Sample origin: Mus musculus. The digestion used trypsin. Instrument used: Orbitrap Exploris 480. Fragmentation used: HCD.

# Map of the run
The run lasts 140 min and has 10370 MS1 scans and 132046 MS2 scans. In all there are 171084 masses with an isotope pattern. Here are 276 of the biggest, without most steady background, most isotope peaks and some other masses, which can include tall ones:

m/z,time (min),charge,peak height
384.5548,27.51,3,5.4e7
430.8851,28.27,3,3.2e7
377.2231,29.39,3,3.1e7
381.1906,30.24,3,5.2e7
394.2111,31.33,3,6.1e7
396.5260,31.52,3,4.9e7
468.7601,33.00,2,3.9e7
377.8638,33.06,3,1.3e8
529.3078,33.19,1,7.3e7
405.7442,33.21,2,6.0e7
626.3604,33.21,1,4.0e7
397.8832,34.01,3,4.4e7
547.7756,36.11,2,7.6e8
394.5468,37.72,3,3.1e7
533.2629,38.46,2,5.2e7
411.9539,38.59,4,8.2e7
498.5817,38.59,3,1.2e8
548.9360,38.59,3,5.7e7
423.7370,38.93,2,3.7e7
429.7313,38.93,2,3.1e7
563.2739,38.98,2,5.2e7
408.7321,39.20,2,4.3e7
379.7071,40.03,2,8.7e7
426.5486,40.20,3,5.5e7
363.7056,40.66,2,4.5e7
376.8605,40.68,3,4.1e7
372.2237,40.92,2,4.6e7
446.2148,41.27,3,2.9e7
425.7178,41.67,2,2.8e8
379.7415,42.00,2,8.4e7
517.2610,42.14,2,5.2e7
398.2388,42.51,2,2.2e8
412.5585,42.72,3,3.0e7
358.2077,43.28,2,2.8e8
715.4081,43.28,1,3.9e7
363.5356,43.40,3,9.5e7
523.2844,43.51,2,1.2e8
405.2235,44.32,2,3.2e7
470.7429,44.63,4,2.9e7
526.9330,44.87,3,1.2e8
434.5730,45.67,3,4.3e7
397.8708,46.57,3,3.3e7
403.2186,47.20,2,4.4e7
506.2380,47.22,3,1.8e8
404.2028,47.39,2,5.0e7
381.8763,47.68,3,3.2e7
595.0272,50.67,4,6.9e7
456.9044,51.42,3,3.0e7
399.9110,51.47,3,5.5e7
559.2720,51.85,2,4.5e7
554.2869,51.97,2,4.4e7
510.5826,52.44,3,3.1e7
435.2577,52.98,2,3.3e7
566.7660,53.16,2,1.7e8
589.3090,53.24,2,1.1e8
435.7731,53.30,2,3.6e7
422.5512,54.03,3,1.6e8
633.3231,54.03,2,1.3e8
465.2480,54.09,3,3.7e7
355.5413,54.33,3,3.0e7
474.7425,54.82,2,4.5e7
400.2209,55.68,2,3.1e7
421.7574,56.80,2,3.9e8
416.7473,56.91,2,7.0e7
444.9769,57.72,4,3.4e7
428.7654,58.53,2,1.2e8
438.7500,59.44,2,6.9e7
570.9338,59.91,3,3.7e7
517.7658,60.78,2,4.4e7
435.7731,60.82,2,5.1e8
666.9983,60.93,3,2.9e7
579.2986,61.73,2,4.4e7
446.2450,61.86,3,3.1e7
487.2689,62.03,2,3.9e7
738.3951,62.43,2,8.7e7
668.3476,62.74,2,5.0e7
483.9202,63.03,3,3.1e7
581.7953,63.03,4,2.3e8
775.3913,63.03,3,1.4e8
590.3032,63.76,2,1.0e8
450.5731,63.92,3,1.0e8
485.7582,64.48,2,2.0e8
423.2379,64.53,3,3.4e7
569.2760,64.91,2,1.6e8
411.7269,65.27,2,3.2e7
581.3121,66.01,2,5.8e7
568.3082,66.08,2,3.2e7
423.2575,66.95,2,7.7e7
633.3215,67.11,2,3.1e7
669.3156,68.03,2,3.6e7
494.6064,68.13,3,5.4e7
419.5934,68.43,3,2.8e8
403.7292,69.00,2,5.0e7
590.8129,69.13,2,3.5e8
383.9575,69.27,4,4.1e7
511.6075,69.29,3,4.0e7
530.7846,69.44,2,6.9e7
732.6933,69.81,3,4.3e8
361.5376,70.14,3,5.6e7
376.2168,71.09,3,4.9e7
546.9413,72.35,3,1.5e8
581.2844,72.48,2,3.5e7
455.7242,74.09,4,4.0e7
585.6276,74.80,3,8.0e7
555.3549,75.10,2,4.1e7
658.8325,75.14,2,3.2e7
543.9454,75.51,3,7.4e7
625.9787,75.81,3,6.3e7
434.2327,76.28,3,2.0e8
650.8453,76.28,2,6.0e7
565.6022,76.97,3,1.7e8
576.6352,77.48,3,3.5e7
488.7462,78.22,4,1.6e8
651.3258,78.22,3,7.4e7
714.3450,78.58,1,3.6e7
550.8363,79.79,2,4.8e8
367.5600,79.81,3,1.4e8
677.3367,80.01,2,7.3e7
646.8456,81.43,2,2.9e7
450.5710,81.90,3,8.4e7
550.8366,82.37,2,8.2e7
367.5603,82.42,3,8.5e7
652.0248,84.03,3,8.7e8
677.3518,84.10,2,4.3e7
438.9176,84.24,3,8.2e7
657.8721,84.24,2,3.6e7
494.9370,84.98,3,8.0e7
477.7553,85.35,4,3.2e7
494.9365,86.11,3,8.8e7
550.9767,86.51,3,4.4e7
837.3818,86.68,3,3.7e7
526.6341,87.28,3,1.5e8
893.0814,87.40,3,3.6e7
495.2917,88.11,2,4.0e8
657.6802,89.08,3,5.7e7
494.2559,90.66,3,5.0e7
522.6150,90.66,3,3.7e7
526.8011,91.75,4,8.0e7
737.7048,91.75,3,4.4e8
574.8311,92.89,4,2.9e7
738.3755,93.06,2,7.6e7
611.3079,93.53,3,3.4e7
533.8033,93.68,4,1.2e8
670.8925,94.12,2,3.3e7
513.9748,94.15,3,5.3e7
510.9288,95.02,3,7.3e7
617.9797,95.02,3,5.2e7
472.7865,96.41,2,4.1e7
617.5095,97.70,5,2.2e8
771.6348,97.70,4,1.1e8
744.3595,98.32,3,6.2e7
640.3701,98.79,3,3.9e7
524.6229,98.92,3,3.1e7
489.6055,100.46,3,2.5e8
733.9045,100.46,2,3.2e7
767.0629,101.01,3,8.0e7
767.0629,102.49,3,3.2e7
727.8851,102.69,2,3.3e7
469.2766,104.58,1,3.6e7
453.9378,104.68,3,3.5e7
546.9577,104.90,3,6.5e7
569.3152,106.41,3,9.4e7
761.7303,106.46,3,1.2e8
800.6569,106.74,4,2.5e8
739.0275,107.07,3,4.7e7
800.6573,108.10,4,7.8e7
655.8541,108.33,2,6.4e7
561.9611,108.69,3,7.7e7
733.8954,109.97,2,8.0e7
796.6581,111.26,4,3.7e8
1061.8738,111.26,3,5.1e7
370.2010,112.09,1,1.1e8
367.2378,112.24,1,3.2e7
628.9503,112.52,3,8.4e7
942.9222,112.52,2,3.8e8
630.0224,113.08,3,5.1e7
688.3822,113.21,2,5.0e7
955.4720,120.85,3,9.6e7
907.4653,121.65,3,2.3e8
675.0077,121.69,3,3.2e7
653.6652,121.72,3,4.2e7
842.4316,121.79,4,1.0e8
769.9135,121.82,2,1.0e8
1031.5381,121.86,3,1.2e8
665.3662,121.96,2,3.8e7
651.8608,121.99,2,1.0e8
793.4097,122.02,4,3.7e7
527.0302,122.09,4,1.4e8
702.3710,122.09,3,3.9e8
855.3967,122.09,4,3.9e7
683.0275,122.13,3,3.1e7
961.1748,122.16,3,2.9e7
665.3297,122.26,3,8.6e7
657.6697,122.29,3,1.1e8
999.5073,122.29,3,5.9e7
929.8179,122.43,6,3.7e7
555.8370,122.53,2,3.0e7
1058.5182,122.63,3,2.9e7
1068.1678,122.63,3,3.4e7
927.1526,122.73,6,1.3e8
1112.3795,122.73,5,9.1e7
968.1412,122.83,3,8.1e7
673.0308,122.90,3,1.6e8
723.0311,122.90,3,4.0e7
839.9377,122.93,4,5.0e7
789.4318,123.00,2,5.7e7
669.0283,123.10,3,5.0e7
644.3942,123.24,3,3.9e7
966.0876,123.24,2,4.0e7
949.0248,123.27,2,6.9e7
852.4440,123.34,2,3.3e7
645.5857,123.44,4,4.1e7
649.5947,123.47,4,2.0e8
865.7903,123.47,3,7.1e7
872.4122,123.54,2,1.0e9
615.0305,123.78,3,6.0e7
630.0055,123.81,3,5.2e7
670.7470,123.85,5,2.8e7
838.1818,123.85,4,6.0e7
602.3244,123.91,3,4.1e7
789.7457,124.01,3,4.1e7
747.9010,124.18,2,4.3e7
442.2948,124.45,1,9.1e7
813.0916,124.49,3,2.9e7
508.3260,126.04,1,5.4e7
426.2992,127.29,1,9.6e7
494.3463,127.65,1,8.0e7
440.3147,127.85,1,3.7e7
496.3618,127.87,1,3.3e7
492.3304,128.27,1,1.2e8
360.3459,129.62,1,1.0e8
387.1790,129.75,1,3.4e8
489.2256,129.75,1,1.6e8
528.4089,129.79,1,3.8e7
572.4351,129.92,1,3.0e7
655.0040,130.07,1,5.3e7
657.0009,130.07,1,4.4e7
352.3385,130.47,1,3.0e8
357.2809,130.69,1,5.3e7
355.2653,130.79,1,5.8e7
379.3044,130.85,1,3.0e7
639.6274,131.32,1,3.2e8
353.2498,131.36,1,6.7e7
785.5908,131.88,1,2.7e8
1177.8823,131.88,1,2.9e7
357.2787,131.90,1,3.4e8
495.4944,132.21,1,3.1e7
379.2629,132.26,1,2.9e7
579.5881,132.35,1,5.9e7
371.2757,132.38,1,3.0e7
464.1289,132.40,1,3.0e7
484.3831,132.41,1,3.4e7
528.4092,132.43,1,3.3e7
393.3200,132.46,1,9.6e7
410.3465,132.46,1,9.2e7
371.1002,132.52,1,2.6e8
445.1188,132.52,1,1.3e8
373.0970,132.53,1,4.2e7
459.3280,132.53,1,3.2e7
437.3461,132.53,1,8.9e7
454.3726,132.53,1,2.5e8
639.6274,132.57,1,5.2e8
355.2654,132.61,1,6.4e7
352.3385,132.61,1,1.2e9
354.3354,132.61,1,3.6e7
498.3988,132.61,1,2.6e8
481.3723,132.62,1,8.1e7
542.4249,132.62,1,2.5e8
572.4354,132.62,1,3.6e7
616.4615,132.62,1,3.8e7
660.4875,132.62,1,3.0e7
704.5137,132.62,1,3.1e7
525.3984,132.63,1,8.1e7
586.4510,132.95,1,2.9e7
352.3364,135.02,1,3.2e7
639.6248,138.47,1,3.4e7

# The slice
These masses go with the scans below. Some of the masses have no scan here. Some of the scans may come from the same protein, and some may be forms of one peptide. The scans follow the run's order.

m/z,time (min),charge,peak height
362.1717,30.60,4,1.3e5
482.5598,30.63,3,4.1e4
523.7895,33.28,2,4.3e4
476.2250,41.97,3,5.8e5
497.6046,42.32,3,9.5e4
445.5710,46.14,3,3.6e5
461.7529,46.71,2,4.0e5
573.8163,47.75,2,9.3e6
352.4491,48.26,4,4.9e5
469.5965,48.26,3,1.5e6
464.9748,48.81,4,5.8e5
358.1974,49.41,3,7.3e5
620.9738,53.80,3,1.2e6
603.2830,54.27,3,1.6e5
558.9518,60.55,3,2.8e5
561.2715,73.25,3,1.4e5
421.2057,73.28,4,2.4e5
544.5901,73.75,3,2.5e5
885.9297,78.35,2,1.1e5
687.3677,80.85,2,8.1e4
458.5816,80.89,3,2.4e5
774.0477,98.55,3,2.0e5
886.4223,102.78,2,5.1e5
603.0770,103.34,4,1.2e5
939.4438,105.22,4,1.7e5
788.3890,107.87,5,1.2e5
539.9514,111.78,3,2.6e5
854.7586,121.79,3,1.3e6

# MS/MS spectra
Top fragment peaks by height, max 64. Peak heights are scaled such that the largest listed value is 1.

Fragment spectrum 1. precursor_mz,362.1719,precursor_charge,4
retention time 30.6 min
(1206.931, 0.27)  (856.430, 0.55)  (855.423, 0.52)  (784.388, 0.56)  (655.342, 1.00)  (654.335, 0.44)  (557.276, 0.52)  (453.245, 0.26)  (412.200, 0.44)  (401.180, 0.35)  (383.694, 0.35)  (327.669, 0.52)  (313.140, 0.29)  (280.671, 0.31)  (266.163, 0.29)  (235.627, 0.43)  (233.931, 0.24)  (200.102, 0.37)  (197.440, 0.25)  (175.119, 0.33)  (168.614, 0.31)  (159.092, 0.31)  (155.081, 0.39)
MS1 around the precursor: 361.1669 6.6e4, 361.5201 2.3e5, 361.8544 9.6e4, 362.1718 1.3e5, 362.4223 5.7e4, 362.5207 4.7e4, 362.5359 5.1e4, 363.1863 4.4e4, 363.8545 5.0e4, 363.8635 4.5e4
Peaks accounted for: 175.119 -> y1 +R; 235.627 -> y4++ +HGT; 557.276 -> y5 +S; 654.335 -> y6 +P; 327.669 -> y6++; 412.200 -> y7-NH3++; 159.092 -> imm(W)
Leading candidate: ANHEGPWPSHGTR (highly likely)
Source protein: AT-rich interactive domain-containing protein 1A (Arid1a, A2BH40)

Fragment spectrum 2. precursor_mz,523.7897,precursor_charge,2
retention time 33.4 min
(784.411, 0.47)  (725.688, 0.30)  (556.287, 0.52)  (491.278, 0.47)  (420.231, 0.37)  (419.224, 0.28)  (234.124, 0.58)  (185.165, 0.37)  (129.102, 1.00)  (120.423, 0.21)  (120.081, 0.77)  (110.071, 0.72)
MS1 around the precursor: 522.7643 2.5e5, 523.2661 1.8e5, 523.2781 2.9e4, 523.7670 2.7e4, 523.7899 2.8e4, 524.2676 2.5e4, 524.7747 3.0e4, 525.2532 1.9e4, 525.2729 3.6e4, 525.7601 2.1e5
Peaks accounted for: 491.278 -> y4; 556.287 -> b5; 129.102 -> y1-H2O
Leading candidate: DDVLLKESK (about even)
Source protein: Myomesin 2 (Myom2, Q14BI5), if the peptide is right

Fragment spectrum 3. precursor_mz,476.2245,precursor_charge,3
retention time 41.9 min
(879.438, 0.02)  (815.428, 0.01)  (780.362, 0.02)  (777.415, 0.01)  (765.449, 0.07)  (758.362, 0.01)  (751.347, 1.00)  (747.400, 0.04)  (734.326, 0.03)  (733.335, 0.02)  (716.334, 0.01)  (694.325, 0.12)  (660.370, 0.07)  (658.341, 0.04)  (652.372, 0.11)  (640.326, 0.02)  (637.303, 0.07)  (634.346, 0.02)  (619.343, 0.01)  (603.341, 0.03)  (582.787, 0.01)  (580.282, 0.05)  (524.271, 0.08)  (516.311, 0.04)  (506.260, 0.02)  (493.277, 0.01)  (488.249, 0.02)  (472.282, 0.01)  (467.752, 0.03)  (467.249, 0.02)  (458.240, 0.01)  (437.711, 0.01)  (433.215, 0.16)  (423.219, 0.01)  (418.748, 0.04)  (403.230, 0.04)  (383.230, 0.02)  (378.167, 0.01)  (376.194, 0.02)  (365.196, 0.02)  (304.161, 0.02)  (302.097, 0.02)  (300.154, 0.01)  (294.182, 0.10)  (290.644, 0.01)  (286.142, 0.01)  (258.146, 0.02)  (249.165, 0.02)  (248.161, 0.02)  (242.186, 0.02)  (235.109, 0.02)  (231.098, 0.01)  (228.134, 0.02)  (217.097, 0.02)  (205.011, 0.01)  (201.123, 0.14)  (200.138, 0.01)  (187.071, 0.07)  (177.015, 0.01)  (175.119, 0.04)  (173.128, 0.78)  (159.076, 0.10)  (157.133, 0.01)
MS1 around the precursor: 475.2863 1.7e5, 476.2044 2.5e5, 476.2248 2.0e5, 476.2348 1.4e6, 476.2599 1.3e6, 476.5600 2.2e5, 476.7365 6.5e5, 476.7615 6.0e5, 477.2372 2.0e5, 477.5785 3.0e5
Peaks accounted for: 175.119 -> y1 +R; 580.282 -> y6; 290.644 -> y6++; 637.303 -> y7 +G; 694.325 -> y8 +G; 751.347 -> y9 +G; 733.335 -> b9; 734.326 -> y9-NH3
Leading candidate: GGGGGSFRGGGGGGSFR (highly likely)
Source protein: Isoform 2 of H/ACA ribonucleoprotein complex subunit 1 (Gar1, Q9CY66-2) (or a close relative)
Likely interfering peptide: DALKTEFK, 2+, precursor 476.26. Ions: 187.071 -> b2; 294.182 -> y2; 300.154 -> b3; 524.271 -> y4; 658.341 -> b6; 765.449 -> y6

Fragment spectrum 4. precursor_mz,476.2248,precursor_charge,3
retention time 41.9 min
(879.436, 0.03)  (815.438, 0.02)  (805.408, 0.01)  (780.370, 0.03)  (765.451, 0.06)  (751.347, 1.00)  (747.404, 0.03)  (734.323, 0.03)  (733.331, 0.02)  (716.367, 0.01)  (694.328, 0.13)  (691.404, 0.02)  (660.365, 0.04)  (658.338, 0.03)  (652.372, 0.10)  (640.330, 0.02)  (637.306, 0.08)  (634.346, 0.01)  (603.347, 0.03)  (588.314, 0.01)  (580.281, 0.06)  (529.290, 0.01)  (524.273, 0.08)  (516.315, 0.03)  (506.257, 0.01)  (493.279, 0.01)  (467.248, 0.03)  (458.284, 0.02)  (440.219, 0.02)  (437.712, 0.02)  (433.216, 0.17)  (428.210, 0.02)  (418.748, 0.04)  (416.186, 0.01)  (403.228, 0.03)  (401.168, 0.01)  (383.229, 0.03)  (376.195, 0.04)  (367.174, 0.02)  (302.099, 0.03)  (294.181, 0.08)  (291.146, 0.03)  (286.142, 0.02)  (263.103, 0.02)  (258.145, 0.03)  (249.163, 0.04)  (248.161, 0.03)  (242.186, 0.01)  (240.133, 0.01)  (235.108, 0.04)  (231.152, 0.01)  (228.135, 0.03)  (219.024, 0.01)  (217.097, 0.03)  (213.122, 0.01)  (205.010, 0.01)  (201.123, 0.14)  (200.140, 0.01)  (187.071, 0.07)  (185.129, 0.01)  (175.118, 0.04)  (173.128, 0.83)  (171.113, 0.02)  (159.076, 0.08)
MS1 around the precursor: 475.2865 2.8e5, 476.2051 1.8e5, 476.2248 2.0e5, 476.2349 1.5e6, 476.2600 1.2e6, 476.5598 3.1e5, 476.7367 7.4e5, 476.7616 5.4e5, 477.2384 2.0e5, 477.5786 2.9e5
Same precursor as scan 3 and at about the same time. Recurring here: that scan's b9, y1, y6, y7, y8 and y9.
Peaks accounted for: 175.118 -> y1 +R; 580.281 -> y6; 637.306 -> y7 +G; 694.328 -> y8 +G; 751.347 -> y9 +G; 733.331 -> b9; 367.174 -> b9++; 734.323 -> y9-NH3
Leading candidate: GGGGGSFRGGGGGGSFR (highly likely)
Source protein: Isoform 2 of H/ACA ribonucleoprotein complex subunit 1 (Gar1, Q9CY66-2) (or a close relative)
Likely interfering peptide: DALKTEFK, 2+, precursor 476.26. Ions: 187.071 -> b2; 294.181 -> y2; 524.273 -> y4; 658.338 -> b6; 765.451 -> y6; 805.408 -> b7

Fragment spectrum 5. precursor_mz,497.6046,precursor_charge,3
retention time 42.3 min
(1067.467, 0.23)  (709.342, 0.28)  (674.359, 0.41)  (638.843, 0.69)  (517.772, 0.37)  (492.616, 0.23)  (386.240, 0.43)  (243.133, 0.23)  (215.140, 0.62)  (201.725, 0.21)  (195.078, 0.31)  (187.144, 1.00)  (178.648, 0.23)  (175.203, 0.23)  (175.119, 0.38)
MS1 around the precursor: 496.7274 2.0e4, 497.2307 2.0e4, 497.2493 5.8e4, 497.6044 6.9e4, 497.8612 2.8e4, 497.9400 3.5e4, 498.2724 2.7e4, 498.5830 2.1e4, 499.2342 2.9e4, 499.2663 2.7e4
Peaks accounted for: 175.119 -> y1 +R; 674.359 -> y5; 517.772 -> y8++ +TMK; 638.843 -> y10++ +IE; 215.140 -> b2 +TI; 187.144 -> a2; 243.133 -> internal-IE
Leading candidate: TIIETMKDQQKR (highly likely)
Source protein: SH3 domain-containing kinase-binding protein 1 (Sh3kbp1, Q8R550)

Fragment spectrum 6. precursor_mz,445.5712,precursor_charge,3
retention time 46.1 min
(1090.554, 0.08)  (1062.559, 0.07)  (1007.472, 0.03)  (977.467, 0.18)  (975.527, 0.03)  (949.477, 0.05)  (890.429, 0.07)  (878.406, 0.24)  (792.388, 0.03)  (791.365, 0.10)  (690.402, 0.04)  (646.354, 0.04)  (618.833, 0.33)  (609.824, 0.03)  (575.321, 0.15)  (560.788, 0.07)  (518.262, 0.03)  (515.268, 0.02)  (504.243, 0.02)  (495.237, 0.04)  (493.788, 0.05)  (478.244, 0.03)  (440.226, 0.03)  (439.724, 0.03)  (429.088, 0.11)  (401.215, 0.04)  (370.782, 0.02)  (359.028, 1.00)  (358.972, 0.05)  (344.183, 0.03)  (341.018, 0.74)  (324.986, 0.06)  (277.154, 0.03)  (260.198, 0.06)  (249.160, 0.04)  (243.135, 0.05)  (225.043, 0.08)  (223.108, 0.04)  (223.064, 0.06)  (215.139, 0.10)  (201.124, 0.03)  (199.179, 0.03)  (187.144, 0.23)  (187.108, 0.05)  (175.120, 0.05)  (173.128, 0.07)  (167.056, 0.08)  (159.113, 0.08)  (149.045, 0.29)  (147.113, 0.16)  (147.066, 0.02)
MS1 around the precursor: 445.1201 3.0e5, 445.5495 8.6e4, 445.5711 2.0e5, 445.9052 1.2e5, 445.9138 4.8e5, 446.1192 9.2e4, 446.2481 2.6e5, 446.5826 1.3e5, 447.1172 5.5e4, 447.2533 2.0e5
Against scan 5, this peptide measures about 156.10 Da lighter. Recurring here: scan 5's b2. Shifted by that mass, divided by the ion's charge: that scan's y5 to 518.262 (y4 here), y8++ to 439.724 (y7++ here), y10++ to 560.788 (y9++ here).
Peaks accounted for: 147.113 -> y1 +K; 518.262 -> y4 +DQQ; 646.354 -> y5 +K; 439.724 -> y7++ +TM; 1007.472 -> y8 +E; 504.243 -> y8++; 560.788 -> y9++ +I; 215.139 -> b2 +TI; 495.237 -> y8-H2O++; 187.144 -> a2; 440.226 -> y7++ isotope
Leading candidate: TIIETMKDQQK (highly likely)
Source protein: SH3 domain-containing kinase-binding protein 1 (Sh3kbp1, Q8R550)

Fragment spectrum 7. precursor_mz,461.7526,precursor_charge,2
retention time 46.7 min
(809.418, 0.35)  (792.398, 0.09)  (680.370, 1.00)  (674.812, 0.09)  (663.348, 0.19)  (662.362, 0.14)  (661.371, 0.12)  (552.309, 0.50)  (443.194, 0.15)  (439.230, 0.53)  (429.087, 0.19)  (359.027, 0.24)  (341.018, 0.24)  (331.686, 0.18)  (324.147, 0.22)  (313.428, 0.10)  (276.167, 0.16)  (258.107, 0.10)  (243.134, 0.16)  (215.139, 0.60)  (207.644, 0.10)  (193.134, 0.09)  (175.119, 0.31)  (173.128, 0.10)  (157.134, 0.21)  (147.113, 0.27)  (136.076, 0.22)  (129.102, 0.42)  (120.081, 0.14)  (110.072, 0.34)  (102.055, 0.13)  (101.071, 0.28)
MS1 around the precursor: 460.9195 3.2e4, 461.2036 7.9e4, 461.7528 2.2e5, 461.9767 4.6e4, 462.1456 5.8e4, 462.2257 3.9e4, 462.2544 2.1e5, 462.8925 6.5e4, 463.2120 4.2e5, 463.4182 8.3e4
Peaks accounted for: 175.119 -> y1 +R; 276.167 -> y2 +T; 439.230 -> y3 +Y; 552.309 -> y4 +L; 680.370 -> y5 +Q; 809.418 -> y6 +E; 243.134 -> b2 +LE; 662.362 -> y5-H2O; 663.348 -> y5-NH3; 331.686 -> y5-H2O++; 792.398 -> y6-NH3; 215.139 -> a2; 258.107 -> internal-EQ; 101.071 -> imm(Q); 102.055 -> imm(E); 136.076 -> imm(Y)
Leading candidate: LEQLYTR (almost certain)
Source protein: DCN1-like protein 1 (Dcun1d1, Q9QZ73)

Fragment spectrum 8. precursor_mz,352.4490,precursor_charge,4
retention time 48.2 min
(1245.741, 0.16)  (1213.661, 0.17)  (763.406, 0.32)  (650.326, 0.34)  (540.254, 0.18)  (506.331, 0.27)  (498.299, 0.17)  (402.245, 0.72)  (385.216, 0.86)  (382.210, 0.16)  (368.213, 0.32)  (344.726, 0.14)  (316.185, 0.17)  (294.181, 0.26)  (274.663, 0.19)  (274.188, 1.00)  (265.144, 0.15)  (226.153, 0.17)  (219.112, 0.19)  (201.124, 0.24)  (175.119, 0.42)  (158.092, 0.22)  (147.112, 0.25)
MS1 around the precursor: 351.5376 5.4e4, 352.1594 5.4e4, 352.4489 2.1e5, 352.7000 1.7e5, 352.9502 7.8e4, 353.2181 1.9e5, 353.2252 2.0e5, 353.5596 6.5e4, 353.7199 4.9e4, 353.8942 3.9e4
Peaks accounted for: 175.119 -> y1 +R; 274.188 -> y2 +V; 402.245 -> y3 +Q; 226.153 -> b2 +KP; 650.326 -> b6; 763.406 -> b7 +L; 382.210 -> b7++; 158.092 -> y1-NH3; 385.216 -> y3-NH3; 498.299 -> y4-NH3; 201.124 -> internal-SL
Leading candidate: KPHAESLELQVR (almost certain)
Source protein: Extended synaptotagmin-1 (Esyt1, Q3U7R1)

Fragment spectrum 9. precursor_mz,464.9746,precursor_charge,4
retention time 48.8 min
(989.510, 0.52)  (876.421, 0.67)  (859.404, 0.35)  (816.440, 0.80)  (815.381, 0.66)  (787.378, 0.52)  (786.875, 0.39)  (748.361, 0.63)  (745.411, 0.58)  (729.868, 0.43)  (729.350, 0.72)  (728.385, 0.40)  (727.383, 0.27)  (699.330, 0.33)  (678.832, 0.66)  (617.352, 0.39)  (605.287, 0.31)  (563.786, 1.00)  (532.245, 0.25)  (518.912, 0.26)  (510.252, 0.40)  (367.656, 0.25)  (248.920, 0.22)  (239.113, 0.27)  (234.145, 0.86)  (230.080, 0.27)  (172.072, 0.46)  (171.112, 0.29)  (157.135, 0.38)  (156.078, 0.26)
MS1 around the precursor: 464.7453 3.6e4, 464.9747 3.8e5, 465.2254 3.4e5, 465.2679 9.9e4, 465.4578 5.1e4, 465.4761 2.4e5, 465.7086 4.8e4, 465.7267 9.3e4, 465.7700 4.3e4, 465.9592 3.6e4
Peaks accounted for: 234.145 -> y2 +SK; 510.252 -> y4 +FE; 748.361 -> y6 +TH; 876.421 -> y7 +Q; 989.510 -> y8 +I; 563.786 -> y9++ +H; 678.832 -> y11++ +TE; 729.350 -> y12++ +T; 786.875 -> y13++ +D; 815.381 -> y14++ +G; 171.112 -> b2 +IG; 859.404 -> y7-NH3; 172.072 -> internal-GGG; 239.113 -> internal-TH; 787.378 -> y13++ isotope
Leading candidate: IGGGDTTEHIQTHFESK (more likely than not); else LGGGDTTEHIQTHFESK (less likely)
Source protein: AT-rich interactive domain-containing protein 1A (Arid1a, A2BH40) (or a close relative)

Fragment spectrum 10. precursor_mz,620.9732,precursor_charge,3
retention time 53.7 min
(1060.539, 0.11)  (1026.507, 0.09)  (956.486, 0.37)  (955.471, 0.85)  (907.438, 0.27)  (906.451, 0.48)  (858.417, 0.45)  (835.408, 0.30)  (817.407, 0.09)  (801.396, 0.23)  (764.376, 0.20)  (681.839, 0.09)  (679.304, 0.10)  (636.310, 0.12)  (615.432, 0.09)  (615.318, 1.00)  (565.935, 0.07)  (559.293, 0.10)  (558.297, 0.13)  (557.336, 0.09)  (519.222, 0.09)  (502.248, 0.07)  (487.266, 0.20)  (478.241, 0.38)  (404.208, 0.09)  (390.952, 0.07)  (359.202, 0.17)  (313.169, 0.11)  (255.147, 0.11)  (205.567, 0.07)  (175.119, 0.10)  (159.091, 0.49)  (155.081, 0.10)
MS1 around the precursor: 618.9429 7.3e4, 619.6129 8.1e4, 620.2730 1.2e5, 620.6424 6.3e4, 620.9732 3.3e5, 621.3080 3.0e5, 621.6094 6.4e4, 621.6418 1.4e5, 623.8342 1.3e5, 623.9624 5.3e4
Peaks accounted for: 175.119 -> y1 +R; 359.202 -> y3 +SP; 487.266 -> y4 +Q; 558.297 -> y5 +A; 615.318 -> y6 +G; 801.396 -> y7 +W; 858.417 -> y8 +G; 955.471 -> y9 +P; 478.241 -> y9++; 1026.507 -> y10 +A; 681.839 -> y13++ +HQA; 817.407 -> y16++ +EAA; 636.310 -> b7; 764.376 -> b8 +Q; 835.408 -> b9 +A; 906.451 -> b10 +A; 502.248 -> b11++ +P; 255.147 -> y2-NH3; 679.304 -> b15-NH3++; 155.081 -> internal-PG; 159.091 -> imm(W)
Leading candidate: GAVEAAHQAAPGWGAQSPR (almost certain)
Source protein: Aldehyde dehydrogenase family 16 member A1 (Aldh16a1, Q571I9)

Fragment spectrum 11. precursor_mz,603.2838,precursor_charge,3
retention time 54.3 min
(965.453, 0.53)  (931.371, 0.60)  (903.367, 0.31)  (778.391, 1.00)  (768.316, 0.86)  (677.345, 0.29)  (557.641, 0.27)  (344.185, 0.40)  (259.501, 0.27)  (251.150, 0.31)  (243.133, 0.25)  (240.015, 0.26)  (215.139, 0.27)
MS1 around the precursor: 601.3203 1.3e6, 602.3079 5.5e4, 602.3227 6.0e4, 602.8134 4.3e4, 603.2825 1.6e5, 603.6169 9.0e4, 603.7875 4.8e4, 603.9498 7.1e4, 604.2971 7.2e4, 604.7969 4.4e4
Peaks accounted for: 677.345 -> y6; 778.391 -> y7 +T; 251.150 -> b2 +IH; 768.316 -> b7; 931.371 -> b8 +Y
Leading candidate: IHDSEADYVTTDNLSK (highly likely)
Source protein: Reticulon-4 (Rtn4, Q99P72)

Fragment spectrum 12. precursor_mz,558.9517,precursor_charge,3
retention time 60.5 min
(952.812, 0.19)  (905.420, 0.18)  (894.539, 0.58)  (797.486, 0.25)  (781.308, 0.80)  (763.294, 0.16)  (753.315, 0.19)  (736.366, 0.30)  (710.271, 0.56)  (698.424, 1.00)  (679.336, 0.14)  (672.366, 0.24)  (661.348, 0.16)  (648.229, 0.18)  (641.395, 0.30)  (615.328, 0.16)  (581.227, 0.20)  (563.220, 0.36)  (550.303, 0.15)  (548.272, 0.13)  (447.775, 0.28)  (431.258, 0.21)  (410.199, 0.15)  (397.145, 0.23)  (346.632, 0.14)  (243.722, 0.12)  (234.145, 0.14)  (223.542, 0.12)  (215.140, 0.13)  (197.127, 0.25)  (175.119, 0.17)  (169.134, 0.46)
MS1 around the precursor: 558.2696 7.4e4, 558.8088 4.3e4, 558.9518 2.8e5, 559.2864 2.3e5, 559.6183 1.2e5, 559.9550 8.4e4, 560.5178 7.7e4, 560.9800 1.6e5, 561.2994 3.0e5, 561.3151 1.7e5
Peaks accounted for: 431.258 -> y4; 641.395 -> y6 +PL; 698.424 -> y7 +G; 797.486 -> y8 +V; 894.539 -> y9 +P; 447.775 -> y9++; 397.145 -> b4; 581.227 -> b6 +PS; 710.271 -> b7 +E; 781.308 -> b8 +A; 563.220 -> b6-H2O; 346.632 -> b7-H2O++; 763.294 -> b8-H2O; 753.315 -> a8; 169.134 -> internal-PV-CO; 197.127 -> internal-PV
Leading candidate: HGDSPSEAPVGPLGQVK (almost certain)
Source protein: Extended synaptotagmin-1 (Esyt1, Q3U7R1)

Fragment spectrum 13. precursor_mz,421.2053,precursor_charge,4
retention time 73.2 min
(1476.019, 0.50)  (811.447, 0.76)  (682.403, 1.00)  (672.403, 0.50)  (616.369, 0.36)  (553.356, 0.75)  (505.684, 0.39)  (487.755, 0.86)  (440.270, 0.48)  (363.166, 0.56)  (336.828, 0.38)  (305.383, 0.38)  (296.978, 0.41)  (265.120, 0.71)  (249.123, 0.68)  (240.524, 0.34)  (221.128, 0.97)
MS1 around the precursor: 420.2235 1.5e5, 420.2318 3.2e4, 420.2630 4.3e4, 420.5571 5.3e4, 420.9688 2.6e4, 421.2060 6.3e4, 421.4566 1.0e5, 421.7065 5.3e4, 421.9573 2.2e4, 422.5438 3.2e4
Peaks accounted for: 440.270 -> y3 +HRK; 553.356 -> y4 +I; 682.403 -> y5 +E; 811.447 -> y6 +E; 487.755 -> y7++ +Y; 249.123 -> b2 +TF; 363.166 -> b3 +N; 221.128 -> a2
Leading candidate: TFNVDMYEEIHRK (almost certain)
Source protein: COP9 signalosome complex subunit 1 (Gps1, Q99LD4)

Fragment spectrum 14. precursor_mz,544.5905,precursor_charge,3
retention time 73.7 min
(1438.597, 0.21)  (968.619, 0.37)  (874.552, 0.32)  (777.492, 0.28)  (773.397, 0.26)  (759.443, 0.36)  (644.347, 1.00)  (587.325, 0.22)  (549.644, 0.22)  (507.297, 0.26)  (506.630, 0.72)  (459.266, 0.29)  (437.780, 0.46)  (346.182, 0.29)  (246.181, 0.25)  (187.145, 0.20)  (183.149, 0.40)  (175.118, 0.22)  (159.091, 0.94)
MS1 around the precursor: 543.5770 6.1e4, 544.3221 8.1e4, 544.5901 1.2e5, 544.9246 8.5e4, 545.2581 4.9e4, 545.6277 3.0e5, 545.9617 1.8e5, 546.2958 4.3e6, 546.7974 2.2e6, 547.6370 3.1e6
Peaks accounted for: 175.118 -> y1 +R; 346.182 -> y3 +NG; 459.266 -> y4 +I; 587.325 -> y5 +Q; 644.347 -> y6 +G; 159.091 -> imm(W)
Leading candidate: KEDGGWWEGQINGR (highly likely)
Source protein: SH3 domain-containing kinase-binding protein 1 (Sh3kbp1, Q8R550)

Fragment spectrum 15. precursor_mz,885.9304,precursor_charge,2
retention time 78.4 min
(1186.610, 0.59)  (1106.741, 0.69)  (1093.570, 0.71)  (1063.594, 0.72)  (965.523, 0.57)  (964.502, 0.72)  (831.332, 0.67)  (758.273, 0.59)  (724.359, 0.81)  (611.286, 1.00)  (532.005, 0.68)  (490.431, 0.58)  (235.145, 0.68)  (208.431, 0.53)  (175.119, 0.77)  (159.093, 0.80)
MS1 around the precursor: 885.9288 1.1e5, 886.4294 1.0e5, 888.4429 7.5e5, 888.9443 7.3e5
Peaks accounted for: 175.119 -> y1 +R; 611.286 -> y5; 965.523 -> y8 +QII; 1093.570 -> y10 +GA; 235.145 -> a2; 159.093 -> imm(W)
Leading candidate: VYWDNGAQIISPHDR (highly likely)
Source protein: Phosphopentomutase (Pgm2, Q7TSV4)

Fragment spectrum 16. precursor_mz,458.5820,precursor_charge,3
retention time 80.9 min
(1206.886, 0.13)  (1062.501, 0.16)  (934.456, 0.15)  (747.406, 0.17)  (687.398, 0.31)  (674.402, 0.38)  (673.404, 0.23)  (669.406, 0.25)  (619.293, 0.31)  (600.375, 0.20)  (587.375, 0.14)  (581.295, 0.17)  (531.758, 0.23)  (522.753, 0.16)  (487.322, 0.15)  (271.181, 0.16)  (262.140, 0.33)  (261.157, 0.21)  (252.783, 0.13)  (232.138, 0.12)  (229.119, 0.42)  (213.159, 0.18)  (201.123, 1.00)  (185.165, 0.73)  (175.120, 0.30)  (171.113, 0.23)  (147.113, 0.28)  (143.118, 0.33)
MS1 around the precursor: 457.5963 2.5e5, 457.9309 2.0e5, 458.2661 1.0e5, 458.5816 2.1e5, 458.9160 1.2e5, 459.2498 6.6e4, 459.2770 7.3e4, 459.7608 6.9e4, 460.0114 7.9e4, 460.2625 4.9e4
Peaks accounted for: 147.113 -> y1 +K; 262.140 -> y2 +D; 619.293 -> y5 +LED; 1062.501 -> y8 +EWK; 531.758 -> y8++; 581.295 -> y9++ +V; 213.159 -> b2 +LV; 522.753 -> y8-H2O++; 185.165 -> a2
Leading candidate: LVVEWKLEDDK (almost certain)
Source protein: NPC intracellular cholesterol transporter 2 (Npc2, Q9Z0J0)

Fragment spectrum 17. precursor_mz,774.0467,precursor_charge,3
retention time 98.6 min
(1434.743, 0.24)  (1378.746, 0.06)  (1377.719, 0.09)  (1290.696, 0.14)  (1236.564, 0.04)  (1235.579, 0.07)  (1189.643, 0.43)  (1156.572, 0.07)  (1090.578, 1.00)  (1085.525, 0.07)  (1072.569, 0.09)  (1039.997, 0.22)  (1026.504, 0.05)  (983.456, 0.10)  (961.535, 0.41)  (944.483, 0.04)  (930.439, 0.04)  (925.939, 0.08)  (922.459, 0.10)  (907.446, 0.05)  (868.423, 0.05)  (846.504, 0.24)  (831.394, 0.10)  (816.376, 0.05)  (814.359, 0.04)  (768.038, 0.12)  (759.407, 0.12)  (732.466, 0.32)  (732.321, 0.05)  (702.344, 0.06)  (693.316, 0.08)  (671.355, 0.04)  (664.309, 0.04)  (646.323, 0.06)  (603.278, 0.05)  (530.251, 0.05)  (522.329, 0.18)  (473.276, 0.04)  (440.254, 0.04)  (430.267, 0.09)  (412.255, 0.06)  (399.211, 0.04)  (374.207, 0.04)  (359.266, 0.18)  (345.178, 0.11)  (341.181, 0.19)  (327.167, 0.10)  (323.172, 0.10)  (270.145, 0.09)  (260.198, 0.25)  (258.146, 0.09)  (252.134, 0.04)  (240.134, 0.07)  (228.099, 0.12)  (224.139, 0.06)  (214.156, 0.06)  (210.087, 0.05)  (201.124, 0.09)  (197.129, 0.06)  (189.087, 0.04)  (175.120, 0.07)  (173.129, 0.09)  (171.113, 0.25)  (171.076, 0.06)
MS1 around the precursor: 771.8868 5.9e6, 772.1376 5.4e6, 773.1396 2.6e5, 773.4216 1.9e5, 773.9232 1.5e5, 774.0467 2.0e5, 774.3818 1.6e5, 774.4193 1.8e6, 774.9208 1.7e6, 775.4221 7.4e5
Peaks accounted for: 175.120 -> y1 +R; 399.211 -> y3 +SH; 530.251 -> y4 +M; 693.316 -> y5 +Y; 907.446 -> y7 +TL; 868.423 -> y14++; 925.939 -> y15++ +D; 983.456 -> y16++ +D; 1039.997 -> y17++ +L; 224.139 -> b2-H2O; 214.156 -> a2; 768.038 -> precursor-H2O+++
Leading candidate: QLLDDEERITAETLYMSHR (highly likely)
Source protein: Extended synaptotagmin-1 (Esyt1, Q3U7R1)
Likely interfering peptide: IGSTVEDNPLYVLK, 2+, precursor 774.42. Ions: 171.113 -> b2; 258.146 -> b3; 260.198 -> y2; 359.266 -> y3; 522.329 -> y4; 732.466 -> y6; 816.376 -> b8; 961.535 -> y8; 1090.578 -> y9; 1189.643 -> y10; 1290.696 -> y11; 1434.743 -> y13

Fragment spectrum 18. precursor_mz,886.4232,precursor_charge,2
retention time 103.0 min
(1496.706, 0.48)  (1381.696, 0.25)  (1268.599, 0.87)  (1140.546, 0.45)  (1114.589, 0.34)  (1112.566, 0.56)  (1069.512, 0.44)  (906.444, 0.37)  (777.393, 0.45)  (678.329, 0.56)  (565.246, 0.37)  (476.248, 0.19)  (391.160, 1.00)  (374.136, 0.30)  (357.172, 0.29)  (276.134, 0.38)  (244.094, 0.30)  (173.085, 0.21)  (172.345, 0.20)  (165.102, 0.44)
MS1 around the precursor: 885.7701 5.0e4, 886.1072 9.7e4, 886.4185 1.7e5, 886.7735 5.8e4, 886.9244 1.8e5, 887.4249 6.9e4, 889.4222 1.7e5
Peaks accounted for: 565.246 -> y5; 678.329 -> y6 +L; 777.393 -> y7 +V; 906.444 -> y8 +E; 1069.512 -> y9 +Y; 1140.546 -> y10 +A; 1268.599 -> y12 +GA; 1381.696 -> y13 +L; 276.134 -> b2 +FQ; 391.160 -> b3 +D; 1496.706 -> b14; 374.136 -> b3-NH3; 244.094 -> internal-QD
Leading candidate: FQDLGAAYEVLSDSEK (almost certain)
Source protein: DnaJ homolog subfamily B member 11 (Dnajb11, Q99KV1)

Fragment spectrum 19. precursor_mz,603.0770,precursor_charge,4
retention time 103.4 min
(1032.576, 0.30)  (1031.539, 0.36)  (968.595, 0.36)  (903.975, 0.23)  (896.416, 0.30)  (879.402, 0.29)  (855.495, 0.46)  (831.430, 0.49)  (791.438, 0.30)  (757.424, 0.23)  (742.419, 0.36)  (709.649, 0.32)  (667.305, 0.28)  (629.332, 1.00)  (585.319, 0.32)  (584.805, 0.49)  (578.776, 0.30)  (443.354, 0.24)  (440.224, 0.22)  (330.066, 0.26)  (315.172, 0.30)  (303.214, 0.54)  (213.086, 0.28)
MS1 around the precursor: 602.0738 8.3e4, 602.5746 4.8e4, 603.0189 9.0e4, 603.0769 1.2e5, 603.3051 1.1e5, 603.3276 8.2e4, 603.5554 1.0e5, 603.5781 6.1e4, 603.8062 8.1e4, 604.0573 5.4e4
Peaks accounted for: 629.332 -> y5; 315.172 -> y5++; 742.419 -> y6 +L; 855.495 -> y7 +L; 968.595 -> y8 +L; 896.416 -> b8; 578.776 -> b10++ +PY; 667.305 -> b6-NH3; 879.402 -> b8-NH3; 213.086 -> internal-PD
Leading candidate: QNGRDLPDPYVSVLLLPDKNR (highly likely)
Source protein: Extended synaptotagmin-1 (Esyt1, Q3U7R1)

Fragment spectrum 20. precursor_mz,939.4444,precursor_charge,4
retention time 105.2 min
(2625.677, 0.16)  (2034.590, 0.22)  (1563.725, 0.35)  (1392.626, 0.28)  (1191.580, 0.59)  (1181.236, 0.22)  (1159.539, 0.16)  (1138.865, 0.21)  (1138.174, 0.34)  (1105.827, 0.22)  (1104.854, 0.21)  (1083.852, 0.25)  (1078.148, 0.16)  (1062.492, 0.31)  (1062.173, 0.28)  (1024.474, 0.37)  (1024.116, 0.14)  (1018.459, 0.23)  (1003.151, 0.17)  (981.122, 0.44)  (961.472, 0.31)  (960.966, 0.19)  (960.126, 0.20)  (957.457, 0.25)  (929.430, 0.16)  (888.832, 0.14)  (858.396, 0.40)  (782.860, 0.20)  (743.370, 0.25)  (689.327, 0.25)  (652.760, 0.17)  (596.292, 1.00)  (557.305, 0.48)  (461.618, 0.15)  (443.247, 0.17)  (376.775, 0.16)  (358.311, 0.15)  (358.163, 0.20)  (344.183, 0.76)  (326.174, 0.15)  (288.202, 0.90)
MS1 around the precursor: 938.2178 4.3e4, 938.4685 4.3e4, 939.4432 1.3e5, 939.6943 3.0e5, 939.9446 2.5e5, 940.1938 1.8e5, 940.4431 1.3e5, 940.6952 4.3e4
Peaks accounted for: 288.202 -> y2 +LR; 557.305 -> y5 +PGD; 743.370 -> y7 +GE; 858.396 -> y8 +D; 957.457 -> y9 +V; 1191.580 -> y11 +PH; 596.292 -> y11++; 689.327 -> y13++ +GE; 1563.725 -> y15 +GE; 960.966 -> y18++ +PFI; 981.122 -> y27+++; 1104.854 -> y30+++ +EIE; 344.183 -> b3 +TLE; 443.247 -> b4 +V; 326.174 -> b3-H2O; 358.163 -> internal-EVE; 961.472 -> y18++ isotope
Leading candidate: TLEVEIEPGVRDGM[Oxidation]EYPFIGEGEPHVDGEPGDLR (highly likely)
Source protein: DnaJ homolog subfamily B member 11 (Dnajb11, Q99KV1)

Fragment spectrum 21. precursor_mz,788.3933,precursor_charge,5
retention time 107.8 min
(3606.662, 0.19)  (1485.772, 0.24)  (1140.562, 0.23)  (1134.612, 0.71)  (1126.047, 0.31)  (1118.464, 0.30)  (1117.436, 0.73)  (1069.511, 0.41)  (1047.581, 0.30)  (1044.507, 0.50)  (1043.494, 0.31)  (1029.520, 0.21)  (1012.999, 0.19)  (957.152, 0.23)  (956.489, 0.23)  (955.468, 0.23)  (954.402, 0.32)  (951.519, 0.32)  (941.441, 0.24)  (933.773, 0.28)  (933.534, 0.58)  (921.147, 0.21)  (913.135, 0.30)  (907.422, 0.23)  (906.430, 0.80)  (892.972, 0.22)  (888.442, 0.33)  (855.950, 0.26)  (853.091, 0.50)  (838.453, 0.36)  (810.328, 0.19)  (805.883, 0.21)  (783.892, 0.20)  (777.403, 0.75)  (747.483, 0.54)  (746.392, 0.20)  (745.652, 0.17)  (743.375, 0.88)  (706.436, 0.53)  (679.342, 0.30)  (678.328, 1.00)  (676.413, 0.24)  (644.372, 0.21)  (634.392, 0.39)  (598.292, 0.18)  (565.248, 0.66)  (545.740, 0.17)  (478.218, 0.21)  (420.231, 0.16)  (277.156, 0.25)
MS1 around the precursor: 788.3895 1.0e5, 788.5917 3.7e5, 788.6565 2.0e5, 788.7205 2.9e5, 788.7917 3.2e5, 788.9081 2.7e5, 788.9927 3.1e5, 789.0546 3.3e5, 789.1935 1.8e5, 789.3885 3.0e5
Against scan 18, this peptide measures about 2166.10 Da heavier. Recurring here: scan 18's y5, y6, y7, y8, y9 and y10.
Peaks accounted for: 478.218 -> y4; 565.248 -> y5 +S; 678.328 -> y6 +L; 777.403 -> y7 +V; 906.430 -> y8 +E; 1069.511 -> y9 +Y; 1140.562 -> y10 +A; 676.413 -> b6; 1485.772 -> b13; 743.375 -> b13++; 955.468 -> b17++; 853.091 -> b22+++; 957.152 -> b26+++; 888.442 -> y8-H2O
Leading candidate: LALQLHPDRNPDDPQAQEKFQDLGAAYEVLSDSEK (highly likely)
Source protein: DnaJ homolog subfamily B member 11 (Dnajb11, Q99KV1)

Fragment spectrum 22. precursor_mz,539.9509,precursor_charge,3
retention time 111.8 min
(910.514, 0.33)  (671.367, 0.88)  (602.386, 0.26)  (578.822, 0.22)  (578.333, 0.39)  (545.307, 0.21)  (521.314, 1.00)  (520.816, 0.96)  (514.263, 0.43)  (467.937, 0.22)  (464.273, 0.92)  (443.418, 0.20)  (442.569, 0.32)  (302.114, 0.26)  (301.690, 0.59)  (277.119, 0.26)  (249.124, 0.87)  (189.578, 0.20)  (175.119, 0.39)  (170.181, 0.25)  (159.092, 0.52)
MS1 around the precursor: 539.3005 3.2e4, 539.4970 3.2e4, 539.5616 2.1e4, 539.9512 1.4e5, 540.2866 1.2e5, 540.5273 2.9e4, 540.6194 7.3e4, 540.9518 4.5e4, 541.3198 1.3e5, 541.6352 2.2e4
Peaks accounted for: 175.119 -> y1 +R; 301.690 -> y5++; 464.273 -> y8++ +PLD; 520.816 -> y9++ +L; 578.333 -> y10++ +D; 671.367 -> y11++ +W; 277.119 -> b2 +FE; 910.514 -> y8-NH3; 249.124 -> a2; 302.114 -> internal-WD; 159.092 -> imm(W); 521.314 -> y9++ isotope
Leading candidate: FEWDLPLDGTLRR (almost certain)
Source protein: Extended synaptotagmin-1 (Esyt1, Q3U7R1)

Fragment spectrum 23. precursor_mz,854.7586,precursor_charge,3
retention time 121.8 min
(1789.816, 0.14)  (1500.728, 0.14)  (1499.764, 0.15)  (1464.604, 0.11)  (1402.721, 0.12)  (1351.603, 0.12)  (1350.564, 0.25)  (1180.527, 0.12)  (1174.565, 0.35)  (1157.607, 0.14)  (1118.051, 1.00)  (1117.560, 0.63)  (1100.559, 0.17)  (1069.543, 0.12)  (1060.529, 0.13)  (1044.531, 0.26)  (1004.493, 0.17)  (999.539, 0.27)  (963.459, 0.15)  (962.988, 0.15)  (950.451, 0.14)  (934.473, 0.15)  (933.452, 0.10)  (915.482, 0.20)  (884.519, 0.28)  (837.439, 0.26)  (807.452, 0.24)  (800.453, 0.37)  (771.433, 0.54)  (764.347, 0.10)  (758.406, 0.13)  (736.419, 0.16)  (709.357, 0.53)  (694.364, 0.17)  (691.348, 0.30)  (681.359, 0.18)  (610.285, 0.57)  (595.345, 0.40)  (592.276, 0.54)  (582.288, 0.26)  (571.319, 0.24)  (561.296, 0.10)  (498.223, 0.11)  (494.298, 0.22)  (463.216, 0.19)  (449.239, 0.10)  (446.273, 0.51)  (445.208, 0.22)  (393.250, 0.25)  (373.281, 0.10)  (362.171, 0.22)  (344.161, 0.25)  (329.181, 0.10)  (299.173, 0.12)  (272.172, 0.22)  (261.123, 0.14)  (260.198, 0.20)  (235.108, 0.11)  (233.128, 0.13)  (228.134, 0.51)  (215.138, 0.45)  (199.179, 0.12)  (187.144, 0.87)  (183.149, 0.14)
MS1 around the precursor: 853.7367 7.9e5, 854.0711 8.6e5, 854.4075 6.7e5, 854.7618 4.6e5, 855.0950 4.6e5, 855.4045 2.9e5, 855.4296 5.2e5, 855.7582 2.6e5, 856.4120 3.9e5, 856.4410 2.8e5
Peaks accounted for: 446.273 -> y4; 561.296 -> y5 +D; 771.433 -> y7 +PL; 884.519 -> y8 +L; 999.539 -> y9 +D; 1004.493 -> y16++; 1117.560 -> y18++ +PE; 1174.565 -> y19++ +N; 215.138 -> b2 +TL; 329.181 -> b3 +N; 187.144 -> a2
Leading candidate: TLNPEFNERFEWDLPLDGTLR (highly likely)
Source protein: Extended synaptotagmin-1 (Esyt1, Q3U7R1)

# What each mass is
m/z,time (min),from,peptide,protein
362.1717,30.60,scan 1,ANHEGPWPSHGTR,Arid1a
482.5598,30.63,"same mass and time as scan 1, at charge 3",ANHEGPWPSHGTR,Arid1a
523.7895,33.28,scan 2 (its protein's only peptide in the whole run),DDVLLKESK (uncertain),"Myom2, if the peptide is right (rests on one peptide)"
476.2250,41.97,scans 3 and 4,GGGGGSFRGGGGGGSFR,Gar1 (or a close relative)
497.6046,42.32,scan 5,TIIETMKDQQKR,Sh3kbp1
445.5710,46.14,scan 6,TIIETMKDQQK,Sh3kbp1
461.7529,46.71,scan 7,LEQLYTR,Dcun1d1
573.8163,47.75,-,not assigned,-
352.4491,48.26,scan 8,KPHAESLELQVR,Esyt1
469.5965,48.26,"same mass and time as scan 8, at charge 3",KPHAESLELQVR,Esyt1
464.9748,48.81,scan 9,IGGGDTTEHIQTHFESK (I or L uncertain),Arid1a (or a close relative)
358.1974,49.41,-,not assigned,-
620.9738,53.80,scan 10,GAVEAAHQAAPGWGAQSPR,Aldh16a1
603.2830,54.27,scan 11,IHDSEADYVTTDNLSK,Rtn4
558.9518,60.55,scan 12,HGDSPSEAPVGPLGQVK,Esyt1
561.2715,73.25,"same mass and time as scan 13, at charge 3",TFNVDMYEEIHRK,Gps1
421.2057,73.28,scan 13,TFNVDMYEEIHRK,Gps1
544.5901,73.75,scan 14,KEDGGWWEGQINGR,Sh3kbp1
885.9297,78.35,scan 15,VYWDNGAQIISPHDR,Pgm2
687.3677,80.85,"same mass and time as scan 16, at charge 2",LVVEWKLEDDK,Npc2
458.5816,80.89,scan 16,LVVEWKLEDDK,Npc2
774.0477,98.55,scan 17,QLLDDEERITAETLYMSHR,Esyt1
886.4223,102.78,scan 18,FQDLGAAYEVLSDSEK,Dnajb11
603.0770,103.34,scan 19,QNGRDLPDPYVSVLLLPDKNR,Esyt1
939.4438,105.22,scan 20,TLEVEIEPGVRDGM[Oxidation]EYPFIGEGEPHVDGEPGDLR,Dnajb11
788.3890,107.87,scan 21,LALQLHPDRNPDDPQAQEKFQDLGAAYEVLSDSEK,Dnajb11
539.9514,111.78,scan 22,FEWDLPLDGTLRR,Esyt1
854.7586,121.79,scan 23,TLNPEFNERFEWDLPLDGTLR,Esyt1

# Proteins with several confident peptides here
- Scans 1 and 9: 2 peptides of AT-rich interactive domain-containing protein 1A (Arid1a, A2BH40). These scans cover residues 1540-1552 and 1844-1860 of its 2283 residues. 1 of the peptides could also come from a close relative.
- Scans 5, 6 and 14: 3 peptides of SH3 domain-containing kinase-binding protein 1 (Sh3kbp1, Q8R550). These scans cover residues 31-44 and 665-676 of its 709 residues.
- Scans 8, 12, 17, 19, 22 and 23: 6 peptides of Extended synaptotagmin-1 (Esyt1, Q3U7R1). These scans cover residues 97-115, 842-853, 948-964, 988-1008 and 1020-1041 of its 1092 residues.
- Scans 18, 20 and 21: 3 peptides of DnaJ homolog subfamily B member 11 (Dnajb11, Q99KV1). These scans cover residues 48-82 and 207-240 of its 358 residues.